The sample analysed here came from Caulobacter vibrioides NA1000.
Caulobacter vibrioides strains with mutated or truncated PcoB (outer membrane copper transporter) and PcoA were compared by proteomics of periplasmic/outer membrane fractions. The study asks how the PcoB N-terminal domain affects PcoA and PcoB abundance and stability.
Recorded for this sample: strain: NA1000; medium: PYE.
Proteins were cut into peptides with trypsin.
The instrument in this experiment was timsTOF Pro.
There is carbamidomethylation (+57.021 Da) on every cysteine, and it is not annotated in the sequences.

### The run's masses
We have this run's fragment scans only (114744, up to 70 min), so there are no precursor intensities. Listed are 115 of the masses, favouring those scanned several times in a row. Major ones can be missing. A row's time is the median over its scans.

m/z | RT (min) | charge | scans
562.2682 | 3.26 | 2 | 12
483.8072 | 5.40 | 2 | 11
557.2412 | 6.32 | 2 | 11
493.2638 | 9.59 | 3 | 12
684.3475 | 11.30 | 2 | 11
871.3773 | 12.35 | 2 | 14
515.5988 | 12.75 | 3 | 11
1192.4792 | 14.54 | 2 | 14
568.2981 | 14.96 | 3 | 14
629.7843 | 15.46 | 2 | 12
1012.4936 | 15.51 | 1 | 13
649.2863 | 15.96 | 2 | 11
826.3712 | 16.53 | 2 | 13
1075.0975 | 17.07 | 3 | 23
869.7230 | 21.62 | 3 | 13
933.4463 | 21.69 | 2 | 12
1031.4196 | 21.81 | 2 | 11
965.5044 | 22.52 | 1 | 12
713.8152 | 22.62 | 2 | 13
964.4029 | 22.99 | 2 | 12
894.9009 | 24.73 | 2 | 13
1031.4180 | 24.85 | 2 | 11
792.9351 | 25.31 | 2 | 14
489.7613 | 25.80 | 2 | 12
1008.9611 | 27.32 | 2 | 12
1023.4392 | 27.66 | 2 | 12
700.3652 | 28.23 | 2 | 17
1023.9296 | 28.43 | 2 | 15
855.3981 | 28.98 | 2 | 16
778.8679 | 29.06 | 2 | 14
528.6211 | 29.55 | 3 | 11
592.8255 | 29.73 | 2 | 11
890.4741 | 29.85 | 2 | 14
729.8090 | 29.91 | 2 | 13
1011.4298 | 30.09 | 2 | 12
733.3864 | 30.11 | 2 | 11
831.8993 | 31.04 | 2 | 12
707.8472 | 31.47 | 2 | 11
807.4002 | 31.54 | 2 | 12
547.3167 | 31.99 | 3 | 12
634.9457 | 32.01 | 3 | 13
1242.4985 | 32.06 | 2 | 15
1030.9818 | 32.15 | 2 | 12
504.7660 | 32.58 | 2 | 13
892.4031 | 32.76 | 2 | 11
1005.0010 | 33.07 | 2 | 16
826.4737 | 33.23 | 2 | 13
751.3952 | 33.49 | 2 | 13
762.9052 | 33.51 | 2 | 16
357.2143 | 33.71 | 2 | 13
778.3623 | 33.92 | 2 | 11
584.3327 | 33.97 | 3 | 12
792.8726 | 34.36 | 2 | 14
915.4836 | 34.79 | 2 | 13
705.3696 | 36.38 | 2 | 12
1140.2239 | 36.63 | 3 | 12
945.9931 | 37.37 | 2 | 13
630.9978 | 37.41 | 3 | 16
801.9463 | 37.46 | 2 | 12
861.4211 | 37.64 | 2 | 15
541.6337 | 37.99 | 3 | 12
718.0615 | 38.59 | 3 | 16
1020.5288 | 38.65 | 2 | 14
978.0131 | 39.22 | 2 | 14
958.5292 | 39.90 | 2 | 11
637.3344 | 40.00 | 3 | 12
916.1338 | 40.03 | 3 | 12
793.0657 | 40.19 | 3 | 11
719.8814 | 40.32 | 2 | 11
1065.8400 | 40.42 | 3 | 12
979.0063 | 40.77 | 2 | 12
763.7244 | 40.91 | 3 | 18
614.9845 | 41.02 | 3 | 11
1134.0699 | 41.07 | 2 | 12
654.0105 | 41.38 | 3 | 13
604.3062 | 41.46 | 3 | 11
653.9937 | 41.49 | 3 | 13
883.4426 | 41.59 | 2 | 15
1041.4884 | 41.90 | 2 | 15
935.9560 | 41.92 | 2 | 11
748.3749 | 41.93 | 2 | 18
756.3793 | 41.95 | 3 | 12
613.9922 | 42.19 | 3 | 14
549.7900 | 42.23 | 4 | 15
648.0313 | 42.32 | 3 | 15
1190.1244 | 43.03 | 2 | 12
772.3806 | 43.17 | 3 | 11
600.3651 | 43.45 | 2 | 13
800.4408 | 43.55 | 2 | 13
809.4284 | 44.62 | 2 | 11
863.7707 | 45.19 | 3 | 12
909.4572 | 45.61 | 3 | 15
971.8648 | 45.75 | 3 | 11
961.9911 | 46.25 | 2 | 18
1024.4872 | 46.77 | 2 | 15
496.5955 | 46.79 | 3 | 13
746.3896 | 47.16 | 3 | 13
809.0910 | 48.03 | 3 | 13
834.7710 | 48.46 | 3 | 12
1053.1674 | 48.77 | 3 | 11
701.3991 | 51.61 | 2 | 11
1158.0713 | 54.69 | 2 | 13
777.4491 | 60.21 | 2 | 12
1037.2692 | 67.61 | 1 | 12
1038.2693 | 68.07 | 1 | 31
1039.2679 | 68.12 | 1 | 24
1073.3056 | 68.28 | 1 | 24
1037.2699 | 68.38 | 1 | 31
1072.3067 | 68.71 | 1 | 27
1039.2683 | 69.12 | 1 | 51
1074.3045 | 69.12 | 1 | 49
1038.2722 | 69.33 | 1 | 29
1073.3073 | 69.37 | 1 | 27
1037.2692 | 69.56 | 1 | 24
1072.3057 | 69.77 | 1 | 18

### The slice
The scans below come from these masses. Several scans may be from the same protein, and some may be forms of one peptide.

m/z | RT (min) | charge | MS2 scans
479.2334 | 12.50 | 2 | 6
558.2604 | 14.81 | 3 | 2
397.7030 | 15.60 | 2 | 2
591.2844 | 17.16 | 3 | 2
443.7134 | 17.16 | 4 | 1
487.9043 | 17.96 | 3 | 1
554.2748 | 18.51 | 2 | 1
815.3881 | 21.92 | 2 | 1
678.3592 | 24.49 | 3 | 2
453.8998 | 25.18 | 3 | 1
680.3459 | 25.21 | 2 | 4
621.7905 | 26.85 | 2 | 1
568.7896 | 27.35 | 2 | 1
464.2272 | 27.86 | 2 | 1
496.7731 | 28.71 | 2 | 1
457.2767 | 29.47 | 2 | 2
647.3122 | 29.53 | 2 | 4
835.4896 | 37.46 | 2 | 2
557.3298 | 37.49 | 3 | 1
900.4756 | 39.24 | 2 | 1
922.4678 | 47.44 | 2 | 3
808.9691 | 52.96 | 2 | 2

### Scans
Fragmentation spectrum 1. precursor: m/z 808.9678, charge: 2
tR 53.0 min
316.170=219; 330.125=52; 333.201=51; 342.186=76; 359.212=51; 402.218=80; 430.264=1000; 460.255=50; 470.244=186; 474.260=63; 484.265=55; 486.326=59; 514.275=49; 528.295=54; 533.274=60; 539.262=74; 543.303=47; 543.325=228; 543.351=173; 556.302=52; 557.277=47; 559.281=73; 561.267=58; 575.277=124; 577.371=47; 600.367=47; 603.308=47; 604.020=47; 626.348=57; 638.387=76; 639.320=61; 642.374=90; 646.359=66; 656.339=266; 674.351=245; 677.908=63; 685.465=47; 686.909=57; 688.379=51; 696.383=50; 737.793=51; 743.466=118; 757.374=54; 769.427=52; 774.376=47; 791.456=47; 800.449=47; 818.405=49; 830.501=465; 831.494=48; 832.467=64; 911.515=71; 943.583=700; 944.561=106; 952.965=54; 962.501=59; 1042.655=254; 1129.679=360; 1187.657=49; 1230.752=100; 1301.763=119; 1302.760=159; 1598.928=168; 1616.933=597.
Fragment annotation:
y4 430.26
y5 +L 543.35
y7 +SI 743.47
y8 +S 830.50
y9 +L 943.58
y10 +V 1042.66
y11 +S 1129.68
y12 +T 1230.75
y13 +A 1301.76
y14^2 +A 686.91
b3 +LMA 316.17
b6 +ATS 575.28
b7 +V 674.35
b12 1187.66
y13-H2O^2 642.37
y14-H2O^2 677.91
b5-H2O 470.24
b6-H2O 557.28
b7-H2O 656.34
b8-H2O 769.43
a7 646.36
p-NH3^2 800.45
p 1616.93
y13 iso1 1302.76
Potential peptides:
1. LMAATSVLSSILPSVK - confident

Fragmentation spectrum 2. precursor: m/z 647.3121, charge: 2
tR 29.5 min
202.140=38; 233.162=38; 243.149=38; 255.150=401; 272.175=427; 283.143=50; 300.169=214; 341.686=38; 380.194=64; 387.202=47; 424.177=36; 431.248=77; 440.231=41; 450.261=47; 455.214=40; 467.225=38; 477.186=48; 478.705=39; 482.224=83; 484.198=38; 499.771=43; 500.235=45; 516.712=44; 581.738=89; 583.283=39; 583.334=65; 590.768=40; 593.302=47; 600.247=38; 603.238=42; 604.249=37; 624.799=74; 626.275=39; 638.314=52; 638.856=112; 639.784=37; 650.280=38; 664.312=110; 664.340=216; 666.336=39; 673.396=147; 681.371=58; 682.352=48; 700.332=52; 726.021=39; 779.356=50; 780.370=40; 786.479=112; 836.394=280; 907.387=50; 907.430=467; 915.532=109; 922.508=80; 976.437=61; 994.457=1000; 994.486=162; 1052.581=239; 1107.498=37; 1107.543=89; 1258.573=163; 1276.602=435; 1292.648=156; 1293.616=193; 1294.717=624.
Fragment annotation:
y2 +PR 272.18
y5 +YSA 593.30
y6 +A 664.34
y7 +D 779.36
y8 +G 836.39
y9 +A 907.43
y10 +S 994.46
y11 +L 1107.54
b2 +WL 300.17
b3 +S 387.20
y2-NH3 255.15
y10-H2O 976.44
b4-H2O 440.23
p-H2O^2 638.31
p 1293.62
Potential peptides:
1. WLSAGDAYSAPR - confident

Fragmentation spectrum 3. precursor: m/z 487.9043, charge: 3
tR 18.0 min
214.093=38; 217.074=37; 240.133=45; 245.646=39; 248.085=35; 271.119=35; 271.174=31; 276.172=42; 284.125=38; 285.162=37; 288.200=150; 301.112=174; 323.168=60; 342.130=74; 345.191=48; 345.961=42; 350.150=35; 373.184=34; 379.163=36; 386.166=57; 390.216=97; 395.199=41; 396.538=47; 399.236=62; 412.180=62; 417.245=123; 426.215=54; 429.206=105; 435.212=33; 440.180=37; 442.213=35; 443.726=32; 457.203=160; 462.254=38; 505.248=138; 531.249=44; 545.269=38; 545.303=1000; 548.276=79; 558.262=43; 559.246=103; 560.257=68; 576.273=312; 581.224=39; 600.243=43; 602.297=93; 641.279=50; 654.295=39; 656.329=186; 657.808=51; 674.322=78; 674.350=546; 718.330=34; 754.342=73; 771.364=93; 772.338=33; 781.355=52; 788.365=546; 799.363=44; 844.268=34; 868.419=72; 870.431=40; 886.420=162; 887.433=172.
Fragment annotation:
y2 +LR 288.20
y3 +E 417.25
y5 +GA 545.30
y6 +E 674.35
y8 +PD 886.42
y12^2 657.81
b2 +FK 276.17
b3 +N 390.22
b4 +D 505.25
b5 +A 576.27
b7 +PD 788.37
y2-NH3 271.17
y3-H2O 399.24
y6-H2O 656.33
y7-H2O 771.36
y7-NH3 772.34
y8-H2O 868.42
y8-NH3^2 435.21
b3-NH3 373.18
b5-H2O 558.26
b5-NH3 559.25
b7-NH3^2 386.17
int(DAP) 284.13
int(NDA) 301.11
int(PDE) 342.13
int(KNDA) 429.21
Potential peptides:
1. FKNDAPDEGAELR - confident

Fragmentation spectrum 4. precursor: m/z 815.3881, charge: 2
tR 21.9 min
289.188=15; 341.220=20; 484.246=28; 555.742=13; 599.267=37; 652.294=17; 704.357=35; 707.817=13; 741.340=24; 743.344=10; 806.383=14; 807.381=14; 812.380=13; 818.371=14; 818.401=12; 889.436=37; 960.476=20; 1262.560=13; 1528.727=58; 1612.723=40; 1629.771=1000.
Fragment annotation:
y3 +AAK 289.19
y8 704.36
y9 +N 818.40
y10 +A 889.44
y11 +A 960.48
y17 1528.73
b5 484.25
b6 +D 599.27
b8 +AA 741.34
b9 +A 812.38
y16-NH3^2 707.82
b7-H2O 652.29
p-H2O^2 806.38
p 1629.77
Potential peptides:
1. TPGLDDAAANGGSVDAAK - probable

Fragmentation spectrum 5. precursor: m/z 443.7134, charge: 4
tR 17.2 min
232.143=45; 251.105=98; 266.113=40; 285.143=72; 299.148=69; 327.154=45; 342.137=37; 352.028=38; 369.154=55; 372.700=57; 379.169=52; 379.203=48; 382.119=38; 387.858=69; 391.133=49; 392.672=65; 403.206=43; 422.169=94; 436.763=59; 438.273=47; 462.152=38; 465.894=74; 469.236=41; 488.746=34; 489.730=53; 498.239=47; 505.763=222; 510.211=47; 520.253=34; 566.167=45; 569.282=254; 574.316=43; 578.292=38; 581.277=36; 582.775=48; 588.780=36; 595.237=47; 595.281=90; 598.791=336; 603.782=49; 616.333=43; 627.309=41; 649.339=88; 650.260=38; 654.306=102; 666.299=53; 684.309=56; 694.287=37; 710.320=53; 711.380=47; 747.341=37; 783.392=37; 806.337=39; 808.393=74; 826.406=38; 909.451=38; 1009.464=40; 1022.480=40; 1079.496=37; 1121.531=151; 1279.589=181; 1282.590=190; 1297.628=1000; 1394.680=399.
Fragment annotation:
y2 +GR 232.14
y4 +HE 498.24
y5 +A 569.28
y5^2 285.14
y6 +D 684.31
y9^2 +GIR 505.76
y11^2 +GE 598.79
y12 +T 1297.63
y13 +P 1394.68
y6-H2O 666.30
y10-H2O 1121.53
Potential peptides:
1. VYDPTGEGIRDAHEGR - confident

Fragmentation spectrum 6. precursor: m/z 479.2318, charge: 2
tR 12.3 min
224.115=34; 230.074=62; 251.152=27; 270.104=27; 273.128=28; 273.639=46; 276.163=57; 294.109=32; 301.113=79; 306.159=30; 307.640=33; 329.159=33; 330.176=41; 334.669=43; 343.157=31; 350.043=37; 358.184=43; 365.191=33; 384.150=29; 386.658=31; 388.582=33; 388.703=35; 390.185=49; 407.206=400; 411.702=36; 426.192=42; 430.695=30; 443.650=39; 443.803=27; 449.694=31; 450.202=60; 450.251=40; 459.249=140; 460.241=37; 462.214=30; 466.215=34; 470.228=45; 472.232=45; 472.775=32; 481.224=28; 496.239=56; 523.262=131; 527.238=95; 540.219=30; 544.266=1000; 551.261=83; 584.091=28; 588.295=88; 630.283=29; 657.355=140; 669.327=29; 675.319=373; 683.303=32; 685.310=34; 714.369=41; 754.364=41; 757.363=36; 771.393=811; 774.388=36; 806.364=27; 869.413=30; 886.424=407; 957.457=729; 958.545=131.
Fragment annotation:
y2 +TR 276.16
y3 +M 407.21
y4 +H 544.27
y5 +I 657.36
y6 +G 714.37
y7 +G 771.39
y8 +D 886.42
b4 301.11
b6 +IH 551.26
y3-NH3 390.19
y4-NH3 527.24
y7-NH3 754.36
a6 523.26
p-H2O^2 470.23
p 957.46
int(IH) 251.15
int(GGIH) 365.19
Potential peptides:
1. ADGGIHMTR - confident

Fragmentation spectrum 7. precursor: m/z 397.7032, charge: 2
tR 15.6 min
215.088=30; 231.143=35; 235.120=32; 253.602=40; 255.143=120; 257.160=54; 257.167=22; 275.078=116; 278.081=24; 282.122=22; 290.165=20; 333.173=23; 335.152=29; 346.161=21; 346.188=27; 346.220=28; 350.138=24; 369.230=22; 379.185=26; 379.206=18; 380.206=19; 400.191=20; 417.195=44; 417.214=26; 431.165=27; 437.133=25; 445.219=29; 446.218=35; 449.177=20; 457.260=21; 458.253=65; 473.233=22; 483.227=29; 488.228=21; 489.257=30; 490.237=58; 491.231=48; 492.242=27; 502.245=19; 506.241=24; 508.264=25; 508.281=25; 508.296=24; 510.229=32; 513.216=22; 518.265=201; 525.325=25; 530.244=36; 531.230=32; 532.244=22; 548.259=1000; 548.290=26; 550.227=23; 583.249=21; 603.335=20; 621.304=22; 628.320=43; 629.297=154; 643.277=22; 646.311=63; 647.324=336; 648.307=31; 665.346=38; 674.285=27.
Fragment annotation:
y4 491.23
y5 +G 548.26
y6 +V 647.32
y2-NH3 257.16
y3-NH3 417.20
y5-NH3 531.23
Potential peptides:
1. FVGGCVR - probable

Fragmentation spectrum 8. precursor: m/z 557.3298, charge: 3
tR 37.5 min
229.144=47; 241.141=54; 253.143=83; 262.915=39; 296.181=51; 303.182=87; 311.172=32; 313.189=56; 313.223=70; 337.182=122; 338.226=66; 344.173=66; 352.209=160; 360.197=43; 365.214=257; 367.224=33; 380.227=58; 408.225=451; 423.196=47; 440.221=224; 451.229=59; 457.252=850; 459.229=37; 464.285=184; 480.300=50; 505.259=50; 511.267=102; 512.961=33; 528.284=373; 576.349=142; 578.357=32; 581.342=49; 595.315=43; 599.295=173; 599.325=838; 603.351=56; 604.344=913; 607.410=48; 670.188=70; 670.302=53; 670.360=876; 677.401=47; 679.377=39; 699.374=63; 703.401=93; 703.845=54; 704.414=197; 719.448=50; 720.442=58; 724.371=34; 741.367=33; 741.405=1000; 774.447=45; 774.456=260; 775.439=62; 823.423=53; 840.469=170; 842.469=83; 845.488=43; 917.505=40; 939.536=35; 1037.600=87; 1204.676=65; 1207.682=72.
Fragment annotation:
y3 +NAR 360.20
y4 +P 457.25
y5 +A 528.28
y6 +A 599.33
y7 +A 670.36
y8 +A 741.41
y9 +V 840.47
y10 +V 939.54
y13 +PAP 1204.68
y4-NH3 440.22
y5-NH3 511.27
y8-NH3 724.37
int(AAPA) 311.17
int(VAAA) 313.19
int(PAAPA) 408.23
int(PAPVV) 464.29
Potential peptides:
1. LIPAAPAPVVAAAAPNAR - confident

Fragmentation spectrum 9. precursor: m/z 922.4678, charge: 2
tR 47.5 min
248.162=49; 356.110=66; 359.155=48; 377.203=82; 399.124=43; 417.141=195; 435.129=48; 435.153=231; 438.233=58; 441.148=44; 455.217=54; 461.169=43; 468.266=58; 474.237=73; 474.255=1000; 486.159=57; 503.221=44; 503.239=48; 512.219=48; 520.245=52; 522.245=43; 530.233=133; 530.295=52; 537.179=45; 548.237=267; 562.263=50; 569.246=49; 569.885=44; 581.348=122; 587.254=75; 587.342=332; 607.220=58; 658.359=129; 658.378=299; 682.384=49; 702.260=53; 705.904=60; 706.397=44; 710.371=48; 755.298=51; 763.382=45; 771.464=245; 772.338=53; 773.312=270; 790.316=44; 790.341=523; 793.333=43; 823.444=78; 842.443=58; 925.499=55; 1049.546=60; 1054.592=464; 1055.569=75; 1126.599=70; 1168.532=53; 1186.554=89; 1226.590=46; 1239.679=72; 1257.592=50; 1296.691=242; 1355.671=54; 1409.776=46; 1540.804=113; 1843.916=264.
Fragment annotation:
y2 +TK 248.16
y3 +E 377.20
y4 +P 474.26
y5 +L 587.34
y6 +A 658.38
y7 +I 771.46
y9 +PW 1054.59
y11 +NA 1239.68
y12 +G 1296.69
y13 +I 1409.78
y14 +M 1540.80
b4 435.15
b5 +I 548.24
b8 +GNA 790.34
b11 +PWI 1186.55
b12 +A 1257.59
b4-H2O 417.14
b5-H2O 530.23
b6-H2O 587.25
b8-H2O 772.34
b8-NH3 773.31
b11-H2O 1168.53
a5 520.25
p 1843.92
int(PWIAL) 581.35
Potential peptides:
1. SSEMIGNAPWIALPETK - confident

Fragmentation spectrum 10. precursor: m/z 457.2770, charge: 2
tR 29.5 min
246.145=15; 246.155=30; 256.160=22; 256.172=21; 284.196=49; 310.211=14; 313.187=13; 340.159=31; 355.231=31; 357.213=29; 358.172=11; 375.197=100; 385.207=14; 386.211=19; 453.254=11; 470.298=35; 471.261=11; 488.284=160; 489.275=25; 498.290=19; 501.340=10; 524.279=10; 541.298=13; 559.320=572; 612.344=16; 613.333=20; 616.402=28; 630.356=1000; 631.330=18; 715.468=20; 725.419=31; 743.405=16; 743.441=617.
Fragment annotation:
y2 +AR 246.16
y3 +E 375.20
y4 +L 488.28
y5 +A 559.32
y6 +A 630.36
y7 +I 743.44
b3 +AVI 284.20
b4 +A 355.23
y3-NH3 358.17
y6-H2O 612.34
y6-NH3 613.33
int(AALE) 385.21
Potential peptides:
1. AVIAALEAR - confident

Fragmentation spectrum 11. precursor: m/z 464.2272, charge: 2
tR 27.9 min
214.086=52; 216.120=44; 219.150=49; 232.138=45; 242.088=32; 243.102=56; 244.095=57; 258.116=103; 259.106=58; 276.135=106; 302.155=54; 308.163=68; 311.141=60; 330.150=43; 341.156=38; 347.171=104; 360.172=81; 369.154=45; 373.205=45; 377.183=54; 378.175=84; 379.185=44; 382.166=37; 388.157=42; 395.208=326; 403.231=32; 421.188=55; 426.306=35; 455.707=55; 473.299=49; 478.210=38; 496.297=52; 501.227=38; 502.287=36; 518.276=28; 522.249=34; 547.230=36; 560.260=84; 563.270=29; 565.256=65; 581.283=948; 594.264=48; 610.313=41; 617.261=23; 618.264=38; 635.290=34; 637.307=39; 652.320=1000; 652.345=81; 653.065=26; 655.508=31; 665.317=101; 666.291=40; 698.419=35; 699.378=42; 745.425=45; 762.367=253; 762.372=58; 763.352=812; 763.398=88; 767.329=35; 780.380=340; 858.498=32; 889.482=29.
Fragment annotation:
y2 +GR 232.14
y3 +Y 395.21
y4 +W 581.28
y5 +A 652.32
y6 +Q 780.38
b2 +FQ 276.14
b3 +A 347.17
y3-NH3 378.18
y4-H2O 563.27
y5-NH3 635.29
y6-NH3 763.35
b2-NH3 259.11
int(AWY) 421.19
int(AWYG) 478.21
Potential peptides:
1. FQAWYGR - confident

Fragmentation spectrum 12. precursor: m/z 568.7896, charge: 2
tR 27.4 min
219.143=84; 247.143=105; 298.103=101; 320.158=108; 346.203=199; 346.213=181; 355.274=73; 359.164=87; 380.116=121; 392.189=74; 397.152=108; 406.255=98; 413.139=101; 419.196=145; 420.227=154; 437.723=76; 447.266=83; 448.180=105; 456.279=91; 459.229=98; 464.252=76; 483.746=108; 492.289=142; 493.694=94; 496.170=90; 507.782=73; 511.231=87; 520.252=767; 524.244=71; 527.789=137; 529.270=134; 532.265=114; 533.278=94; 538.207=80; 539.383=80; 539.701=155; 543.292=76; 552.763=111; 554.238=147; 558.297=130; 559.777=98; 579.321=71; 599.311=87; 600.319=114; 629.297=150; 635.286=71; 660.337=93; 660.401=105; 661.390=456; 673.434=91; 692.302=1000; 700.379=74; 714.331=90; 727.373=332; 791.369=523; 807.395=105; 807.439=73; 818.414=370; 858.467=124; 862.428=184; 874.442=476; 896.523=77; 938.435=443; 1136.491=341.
Fragment annotation:
y4 520.25
y5 +D 635.29
y6 +G 692.30
y7 +V 791.37
y8 +F 938.44
b3 +VVF 346.21
y7-CH4SO 727.37
y8-CH4SO 874.44
b6-H2O 599.31
p-H2O^2 559.78
Potential peptides:
1. VVFVGDPM[+15.9949]TR - confident

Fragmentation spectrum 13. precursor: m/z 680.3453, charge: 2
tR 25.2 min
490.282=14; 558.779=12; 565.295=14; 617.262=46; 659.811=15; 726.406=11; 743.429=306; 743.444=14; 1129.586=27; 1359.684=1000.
Fragment annotation:
y4 490.28
y6 +PR 743.43
b6 617.26
y6-NH3 726.41
p 1359.68
Potential peptides:
1. MLAADDPRPAFR - possible

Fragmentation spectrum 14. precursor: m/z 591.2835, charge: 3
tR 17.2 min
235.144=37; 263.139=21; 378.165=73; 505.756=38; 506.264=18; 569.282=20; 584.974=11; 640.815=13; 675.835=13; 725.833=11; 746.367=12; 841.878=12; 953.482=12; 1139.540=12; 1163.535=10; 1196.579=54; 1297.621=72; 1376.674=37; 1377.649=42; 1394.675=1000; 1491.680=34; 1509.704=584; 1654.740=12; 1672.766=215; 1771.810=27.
Same neutral mass as scan 5, in a different charge state and at about the same time. The peaks in common include that scan's y5, y9^2, y12 and y13.
Fragment annotation:
y5 569.28
y8 +IRD 953.48
y9^2 +G 505.76
y10 +E 1139.54
y11 +G 1196.58
y12 +T 1297.62
y13 +P 1394.68
y14 +D 1509.70
y15 +Y 1672.77
b2 +VY 263.14
b3 +D 378.17
y13-H2O 1376.67
y13-NH3 1377.65
y14-H2O 1491.68
y15-H2O 1654.74
a2 235.14
Potential peptides:
1. VYDPTGEGIRDAHEGR - confident

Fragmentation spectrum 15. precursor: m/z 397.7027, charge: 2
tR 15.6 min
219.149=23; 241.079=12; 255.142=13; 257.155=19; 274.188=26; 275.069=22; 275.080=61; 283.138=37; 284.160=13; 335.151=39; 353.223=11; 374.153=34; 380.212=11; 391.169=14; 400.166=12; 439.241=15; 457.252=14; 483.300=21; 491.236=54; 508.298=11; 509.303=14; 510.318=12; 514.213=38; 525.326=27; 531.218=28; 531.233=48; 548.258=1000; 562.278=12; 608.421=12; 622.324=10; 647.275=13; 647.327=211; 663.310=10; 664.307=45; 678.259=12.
Same precursor as scan 7 and at about the same time. Shared peaks include scan 7's y4, y5 and y6.
Fragment annotation:
y2 +VR 274.19
y4 +GC 491.24
y5 +G 548.26
y6 +V 647.33
y5-NH3 531.23
a2 219.15
int(GGC) 275.08
Potential peptides:
1. FVGGCVR - confident

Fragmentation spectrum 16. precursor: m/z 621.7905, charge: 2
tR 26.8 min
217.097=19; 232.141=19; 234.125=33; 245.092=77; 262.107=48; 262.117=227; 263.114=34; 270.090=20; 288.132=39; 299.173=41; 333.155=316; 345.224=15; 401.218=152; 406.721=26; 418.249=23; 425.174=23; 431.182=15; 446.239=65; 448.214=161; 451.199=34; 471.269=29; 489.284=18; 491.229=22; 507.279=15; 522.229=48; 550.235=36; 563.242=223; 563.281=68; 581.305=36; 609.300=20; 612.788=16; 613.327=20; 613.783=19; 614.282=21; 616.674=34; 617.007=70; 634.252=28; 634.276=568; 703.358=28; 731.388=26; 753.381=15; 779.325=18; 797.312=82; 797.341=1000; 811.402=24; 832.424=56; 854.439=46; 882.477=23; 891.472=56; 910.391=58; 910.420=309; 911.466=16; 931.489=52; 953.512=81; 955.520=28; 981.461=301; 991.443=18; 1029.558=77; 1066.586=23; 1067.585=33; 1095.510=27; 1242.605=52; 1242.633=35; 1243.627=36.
Fragment annotation:
y2 +GR 232.14
y4 +TD 448.21
y5 +D 563.24
y6 +A 634.28
y7 +Y 797.34
y8 +L 910.42
y9 +A 981.46
y9^2 491.23
y10 +N 1095.51
b2 +FN 262.12
b3 +A 333.16
b4 +L 446.24
b5 +Y 609.30
y4-NH3 431.18
y7-H2O 779.33
b2-NH3 245.09
a2 234.13
a5 581.31
p-H2O^2 612.79
int(NAL) 299.17
Potential peptides:
1. FNALYADTDGR - confident

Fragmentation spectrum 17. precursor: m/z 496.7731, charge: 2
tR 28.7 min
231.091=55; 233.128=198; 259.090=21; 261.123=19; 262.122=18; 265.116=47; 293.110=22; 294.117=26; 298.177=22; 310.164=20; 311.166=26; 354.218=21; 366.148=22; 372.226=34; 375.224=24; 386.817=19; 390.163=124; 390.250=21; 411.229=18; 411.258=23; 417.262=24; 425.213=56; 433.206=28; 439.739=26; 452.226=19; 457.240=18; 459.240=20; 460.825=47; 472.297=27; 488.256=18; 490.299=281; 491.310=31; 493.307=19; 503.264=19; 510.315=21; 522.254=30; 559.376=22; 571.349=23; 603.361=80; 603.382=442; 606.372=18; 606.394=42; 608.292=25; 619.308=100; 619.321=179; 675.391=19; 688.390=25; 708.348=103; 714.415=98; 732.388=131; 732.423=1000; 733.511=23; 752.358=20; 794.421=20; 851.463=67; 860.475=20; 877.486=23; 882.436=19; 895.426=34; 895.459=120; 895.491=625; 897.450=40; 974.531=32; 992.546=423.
Fragment annotation:
y4 490.30
y5 +I 603.38
y6 +E 732.42
y7 +Y 895.49
b2 +PY 261.12
b3 +E 390.16
y3-NH3 372.23
y6-H2O 714.42
y7-H2O 877.49
y7-NH3^2 439.74
a2 233.13
p-NH3^2 488.26
p 992.55
Potential peptides:
1. PYEITTLR - confident

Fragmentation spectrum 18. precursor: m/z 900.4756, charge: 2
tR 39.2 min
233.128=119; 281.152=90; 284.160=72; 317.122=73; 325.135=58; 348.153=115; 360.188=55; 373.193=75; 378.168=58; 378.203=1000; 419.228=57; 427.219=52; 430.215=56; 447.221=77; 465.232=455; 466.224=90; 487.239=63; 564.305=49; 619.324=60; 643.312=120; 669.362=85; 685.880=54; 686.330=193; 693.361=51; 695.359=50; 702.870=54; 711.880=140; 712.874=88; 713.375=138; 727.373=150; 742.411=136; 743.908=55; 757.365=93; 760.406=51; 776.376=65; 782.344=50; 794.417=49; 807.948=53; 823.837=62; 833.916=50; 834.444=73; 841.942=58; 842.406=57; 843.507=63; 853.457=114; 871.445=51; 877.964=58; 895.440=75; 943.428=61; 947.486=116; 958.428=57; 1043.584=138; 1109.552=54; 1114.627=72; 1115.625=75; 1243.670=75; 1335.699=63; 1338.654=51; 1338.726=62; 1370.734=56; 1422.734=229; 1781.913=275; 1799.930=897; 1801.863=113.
Fragment annotation:
y8 843.51
y10 +EA 1043.58
y11 +A 1114.63
y15 1370.73
y15^2 685.88
y16^2 +L 742.41
y17^2 +M 807.95
b3 +GQM 317.12
b4 +L 430.22
b5 +G 487.24
b8 +AGA 686.33
b9 +A 757.37
y11 iso1 1115.63
Potential peptides:
1. GQMLGAGAAEASGVLIQAR - probable

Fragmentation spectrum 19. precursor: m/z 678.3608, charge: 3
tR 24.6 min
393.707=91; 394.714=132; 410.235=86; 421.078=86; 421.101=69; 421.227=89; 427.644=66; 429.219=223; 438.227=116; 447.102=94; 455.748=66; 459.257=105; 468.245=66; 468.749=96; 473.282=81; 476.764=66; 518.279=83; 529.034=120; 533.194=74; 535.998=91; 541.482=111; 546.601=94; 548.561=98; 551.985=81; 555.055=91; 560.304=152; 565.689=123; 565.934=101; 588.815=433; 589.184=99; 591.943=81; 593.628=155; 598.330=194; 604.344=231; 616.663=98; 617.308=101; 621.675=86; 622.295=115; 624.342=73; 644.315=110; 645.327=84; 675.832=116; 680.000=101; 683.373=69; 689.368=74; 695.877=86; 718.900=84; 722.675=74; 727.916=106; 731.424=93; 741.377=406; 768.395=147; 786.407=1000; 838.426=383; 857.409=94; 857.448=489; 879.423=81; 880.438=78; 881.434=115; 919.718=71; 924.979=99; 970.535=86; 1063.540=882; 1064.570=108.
Fragment annotation:
y4 473.28
y6 +ES 689.37
y7 +P 786.41
y7^2 393.71
y8 +A 857.45
y8^2 429.22
y9 +I 970.54
y11^2 +PQ 598.33
y17^2 924.98
b6 644.32
b7 +P 741.38
b8 +P 838.43
b9^2 +P 468.25
b10 +Q 1063.54
b11^2 +I 588.82
b12^2 +A 624.34
b17^2 880.44
y7-H2O 768.40
y9-H2O^2 476.76
int(PPPQIA) 604.34
Potential peptides:
1. AISKDEPPPQIAPESAQVR - confident

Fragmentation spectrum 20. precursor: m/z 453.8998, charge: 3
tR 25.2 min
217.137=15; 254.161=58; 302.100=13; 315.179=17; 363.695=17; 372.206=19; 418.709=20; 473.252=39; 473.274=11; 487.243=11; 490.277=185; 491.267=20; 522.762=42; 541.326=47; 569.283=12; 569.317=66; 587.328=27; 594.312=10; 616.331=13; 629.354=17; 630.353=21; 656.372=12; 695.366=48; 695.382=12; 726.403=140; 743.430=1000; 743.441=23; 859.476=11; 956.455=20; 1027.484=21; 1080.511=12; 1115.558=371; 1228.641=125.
Fragment annotation:
y4 490.28
y6 +PR 743.43
y8^2 +DD 487.24
y9^2 +A 522.76
y10 +A 1115.56
y11 +L 1228.64
y4-NH3 473.25
y5-NH3 629.35
y5-NH3^2 315.18
y6-NH3 726.40
y8-NH3 956.46
y9-NH3 1027.48
a2 217.14
int(PR) 254.16
int(ADD) 302.10
int(PRPAF) 569.32
Potential peptides:
1. MLAADDPRPAFR - confident

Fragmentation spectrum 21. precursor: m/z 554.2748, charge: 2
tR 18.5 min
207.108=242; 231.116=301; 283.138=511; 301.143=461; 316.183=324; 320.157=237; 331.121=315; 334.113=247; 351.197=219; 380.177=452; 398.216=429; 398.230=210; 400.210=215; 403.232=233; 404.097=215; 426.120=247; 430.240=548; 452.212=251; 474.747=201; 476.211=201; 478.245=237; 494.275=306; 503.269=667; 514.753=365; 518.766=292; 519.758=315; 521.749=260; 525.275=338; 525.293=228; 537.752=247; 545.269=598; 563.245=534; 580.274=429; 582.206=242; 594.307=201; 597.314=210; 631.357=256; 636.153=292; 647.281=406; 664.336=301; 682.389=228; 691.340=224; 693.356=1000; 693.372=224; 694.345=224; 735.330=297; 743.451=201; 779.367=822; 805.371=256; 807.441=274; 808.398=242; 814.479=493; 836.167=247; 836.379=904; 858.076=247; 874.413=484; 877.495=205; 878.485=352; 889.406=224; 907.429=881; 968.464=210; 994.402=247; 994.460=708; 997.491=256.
Relative to scan 2, the neutral mass is about 186.07 Da lighter. The peaks in common include that scan's y6, y7, y9 and y10.
Fragment annotation:
y4 430.24
y6 +AY 664.34
y7 +D 779.37
y9 +AG 907.43
y10 +S 994.46
b9 836.38
y9-H2O 889.41
p-H2O^2 545.27
Potential peptides:
1. LSAGDAYSAPR - confident

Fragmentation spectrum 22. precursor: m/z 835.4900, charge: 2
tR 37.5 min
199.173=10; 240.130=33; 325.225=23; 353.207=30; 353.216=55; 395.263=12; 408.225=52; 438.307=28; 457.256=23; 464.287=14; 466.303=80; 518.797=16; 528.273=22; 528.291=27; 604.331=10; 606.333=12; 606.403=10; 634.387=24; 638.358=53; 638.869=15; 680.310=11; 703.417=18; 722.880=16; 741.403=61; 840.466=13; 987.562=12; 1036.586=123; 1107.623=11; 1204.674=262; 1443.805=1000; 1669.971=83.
Same neutral mass as scan 8, in a different charge state and at about the same time. The peaks in common include scan 8's y4, y5, y8, y9 and y13.
Fragment annotation:
y4 457.26
y5 +A 528.29
y8 +AAA 741.40
y9 +V 840.47
y11 +PV 1036.59
y11^2 518.80
y12 +A 1107.62
y13 +P 1204.67
y14^2 +A 638.36
y16 +PA 1443.81
b4 395.26
b5 +A 466.30
b7 +PA 634.39
a5 438.31
p 1669.97
int(IPAA) 353.22
int(PAAPA) 408.23
int(PAPVV) 464.29
Potential peptides:
1. LIPAAPAPVVAAAAPNAR - confident

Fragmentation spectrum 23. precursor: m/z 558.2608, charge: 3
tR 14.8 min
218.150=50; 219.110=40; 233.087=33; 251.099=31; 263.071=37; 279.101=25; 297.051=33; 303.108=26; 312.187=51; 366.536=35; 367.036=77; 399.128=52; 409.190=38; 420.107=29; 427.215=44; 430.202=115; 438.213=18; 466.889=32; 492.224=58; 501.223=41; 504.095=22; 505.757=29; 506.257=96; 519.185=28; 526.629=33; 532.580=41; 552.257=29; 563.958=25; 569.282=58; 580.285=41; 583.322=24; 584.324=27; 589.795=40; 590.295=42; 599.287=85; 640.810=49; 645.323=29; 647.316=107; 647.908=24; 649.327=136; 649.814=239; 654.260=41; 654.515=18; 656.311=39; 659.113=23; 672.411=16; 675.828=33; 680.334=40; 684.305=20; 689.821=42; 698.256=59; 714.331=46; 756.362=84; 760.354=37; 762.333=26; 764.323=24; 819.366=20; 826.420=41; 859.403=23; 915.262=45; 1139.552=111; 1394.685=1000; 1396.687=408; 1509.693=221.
Relative to scan 5, the neutral mass is about 99.06 Da lighter. Recurring here: scan 5's y5, y6, y9^2 and y13.
Fragment annotation:
y5 569.28
y6 +D 684.31
y9^2 +GIR 505.76
y10 +E 1139.55
y12^2 +TG 649.33
y13 +P 1394.69
y14 +D 1509.69
b2 +YD 279.10
y11-H2O^2 589.80
y12-NH3^2 640.81
a2 251.10
p-H2O^3 552.26
y11-H2O^2 iso1 590.30
Potential peptides:
1. YDPTGEGIRDAHEGR - confident

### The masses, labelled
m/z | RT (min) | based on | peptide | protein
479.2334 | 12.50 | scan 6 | ADGGIHMTR | rodZ
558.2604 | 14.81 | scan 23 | YDPTGEGIRDAHEGR | Poly(A) polymerase/tRNA-nucleotidyltransferase (A0A0H3C6S6)
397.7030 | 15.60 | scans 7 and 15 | FVGGCVR | Poly(A) polymerase/tRNA-nucleotidyltransferase (A0A0H3C6S6)
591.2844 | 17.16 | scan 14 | VYDPTGEGIRDAHEGR | Poly(A) polymerase/tRNA-nucleotidyltransferase (A0A0H3C6S6)
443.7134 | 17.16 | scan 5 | VYDPTGEGIRDAHEGR | Poly(A) polymerase/tRNA-nucleotidyltransferase (A0A0H3C6S6)
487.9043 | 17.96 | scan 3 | FKNDAPDEGAELR | rodZ
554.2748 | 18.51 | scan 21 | LSAGDAYSAPR | rodZ
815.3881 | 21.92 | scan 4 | TPGLDDAAANGGSVDAAK | rodZ
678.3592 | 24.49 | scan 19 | AISKDEPPPQIAPESAQVR | rodZ
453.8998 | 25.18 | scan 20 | MLAADDPRPAFR | Poly(A) polymerase/tRNA-nucleotidyltransferase (A0A0H3C6S6)
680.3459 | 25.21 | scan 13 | MLAADDPRPAFR (uncertain) | Poly(A) polymerase/tRNA-nucleotidyltransferase (A0A0H3C6S6), if the peptide is right
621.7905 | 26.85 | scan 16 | FNALYADTDGR | Poly(A) polymerase/tRNA-nucleotidyltransferase (A0A0H3C6S6)
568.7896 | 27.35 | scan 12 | VVFVGDPM[+15.9949]TR | Poly(A) polymerase/tRNA-nucleotidyltransferase (A0A0H3C6S6)
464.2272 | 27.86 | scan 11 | FQAWYGR | Poly(A) polymerase/tRNA-nucleotidyltransferase (A0A0H3C6S6)
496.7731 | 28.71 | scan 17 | PYEITTLR | Poly(A) polymerase/tRNA-nucleotidyltransferase (A0A0H3C6S6)
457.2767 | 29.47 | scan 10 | AVIAALEAR | Poly(A) polymerase/tRNA-nucleotidyltransferase (A0A0H3C6S6)
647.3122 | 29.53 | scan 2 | WLSAGDAYSAPR | rodZ
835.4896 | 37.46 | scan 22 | LIPAAPAPVVAAAAPNAR | rodZ
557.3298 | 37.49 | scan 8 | LIPAAPAPVVAAAAPNAR | rodZ
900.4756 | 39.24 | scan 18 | GQMLGAGAAEASGVLIQAR | rodZ
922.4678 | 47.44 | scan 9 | SSEMIGNAPWIALPETK | Poly(A) polymerase/tRNA-nucleotidyltransferase (A0A0H3C6S6)
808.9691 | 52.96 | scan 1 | LMAATSVLSSILPSVK | Poly(A) polymerase/tRNA-nucleotidyltransferase (A0A0H3C6S6)

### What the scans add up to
- Scans 1, 5, 7, 9, 10, 11, 12, 14, 15, 16, 17, 20 and 23: 11 peptides of Poly(A) polymerase/tRNA-nucleotidyltransferase (CCNA_00413, A0A0H3C6S6). These scans cover residues 2-27, 35-41, 92-99, 128-164, 178-184 and 217-244 of its 417 residues. Scan 13 may belong here too.
- Scans 2, 3, 4, 6, 8, 18, 19, 21 and 22: 8 peptides of Helix-turn-helix DNA-binding protein RodZ (rodZ, A0A0H3C4V7). These scans cover residues 105-117, 153-171, 204-221, 253-271, 281-301 and 337-354 of its 354 residues.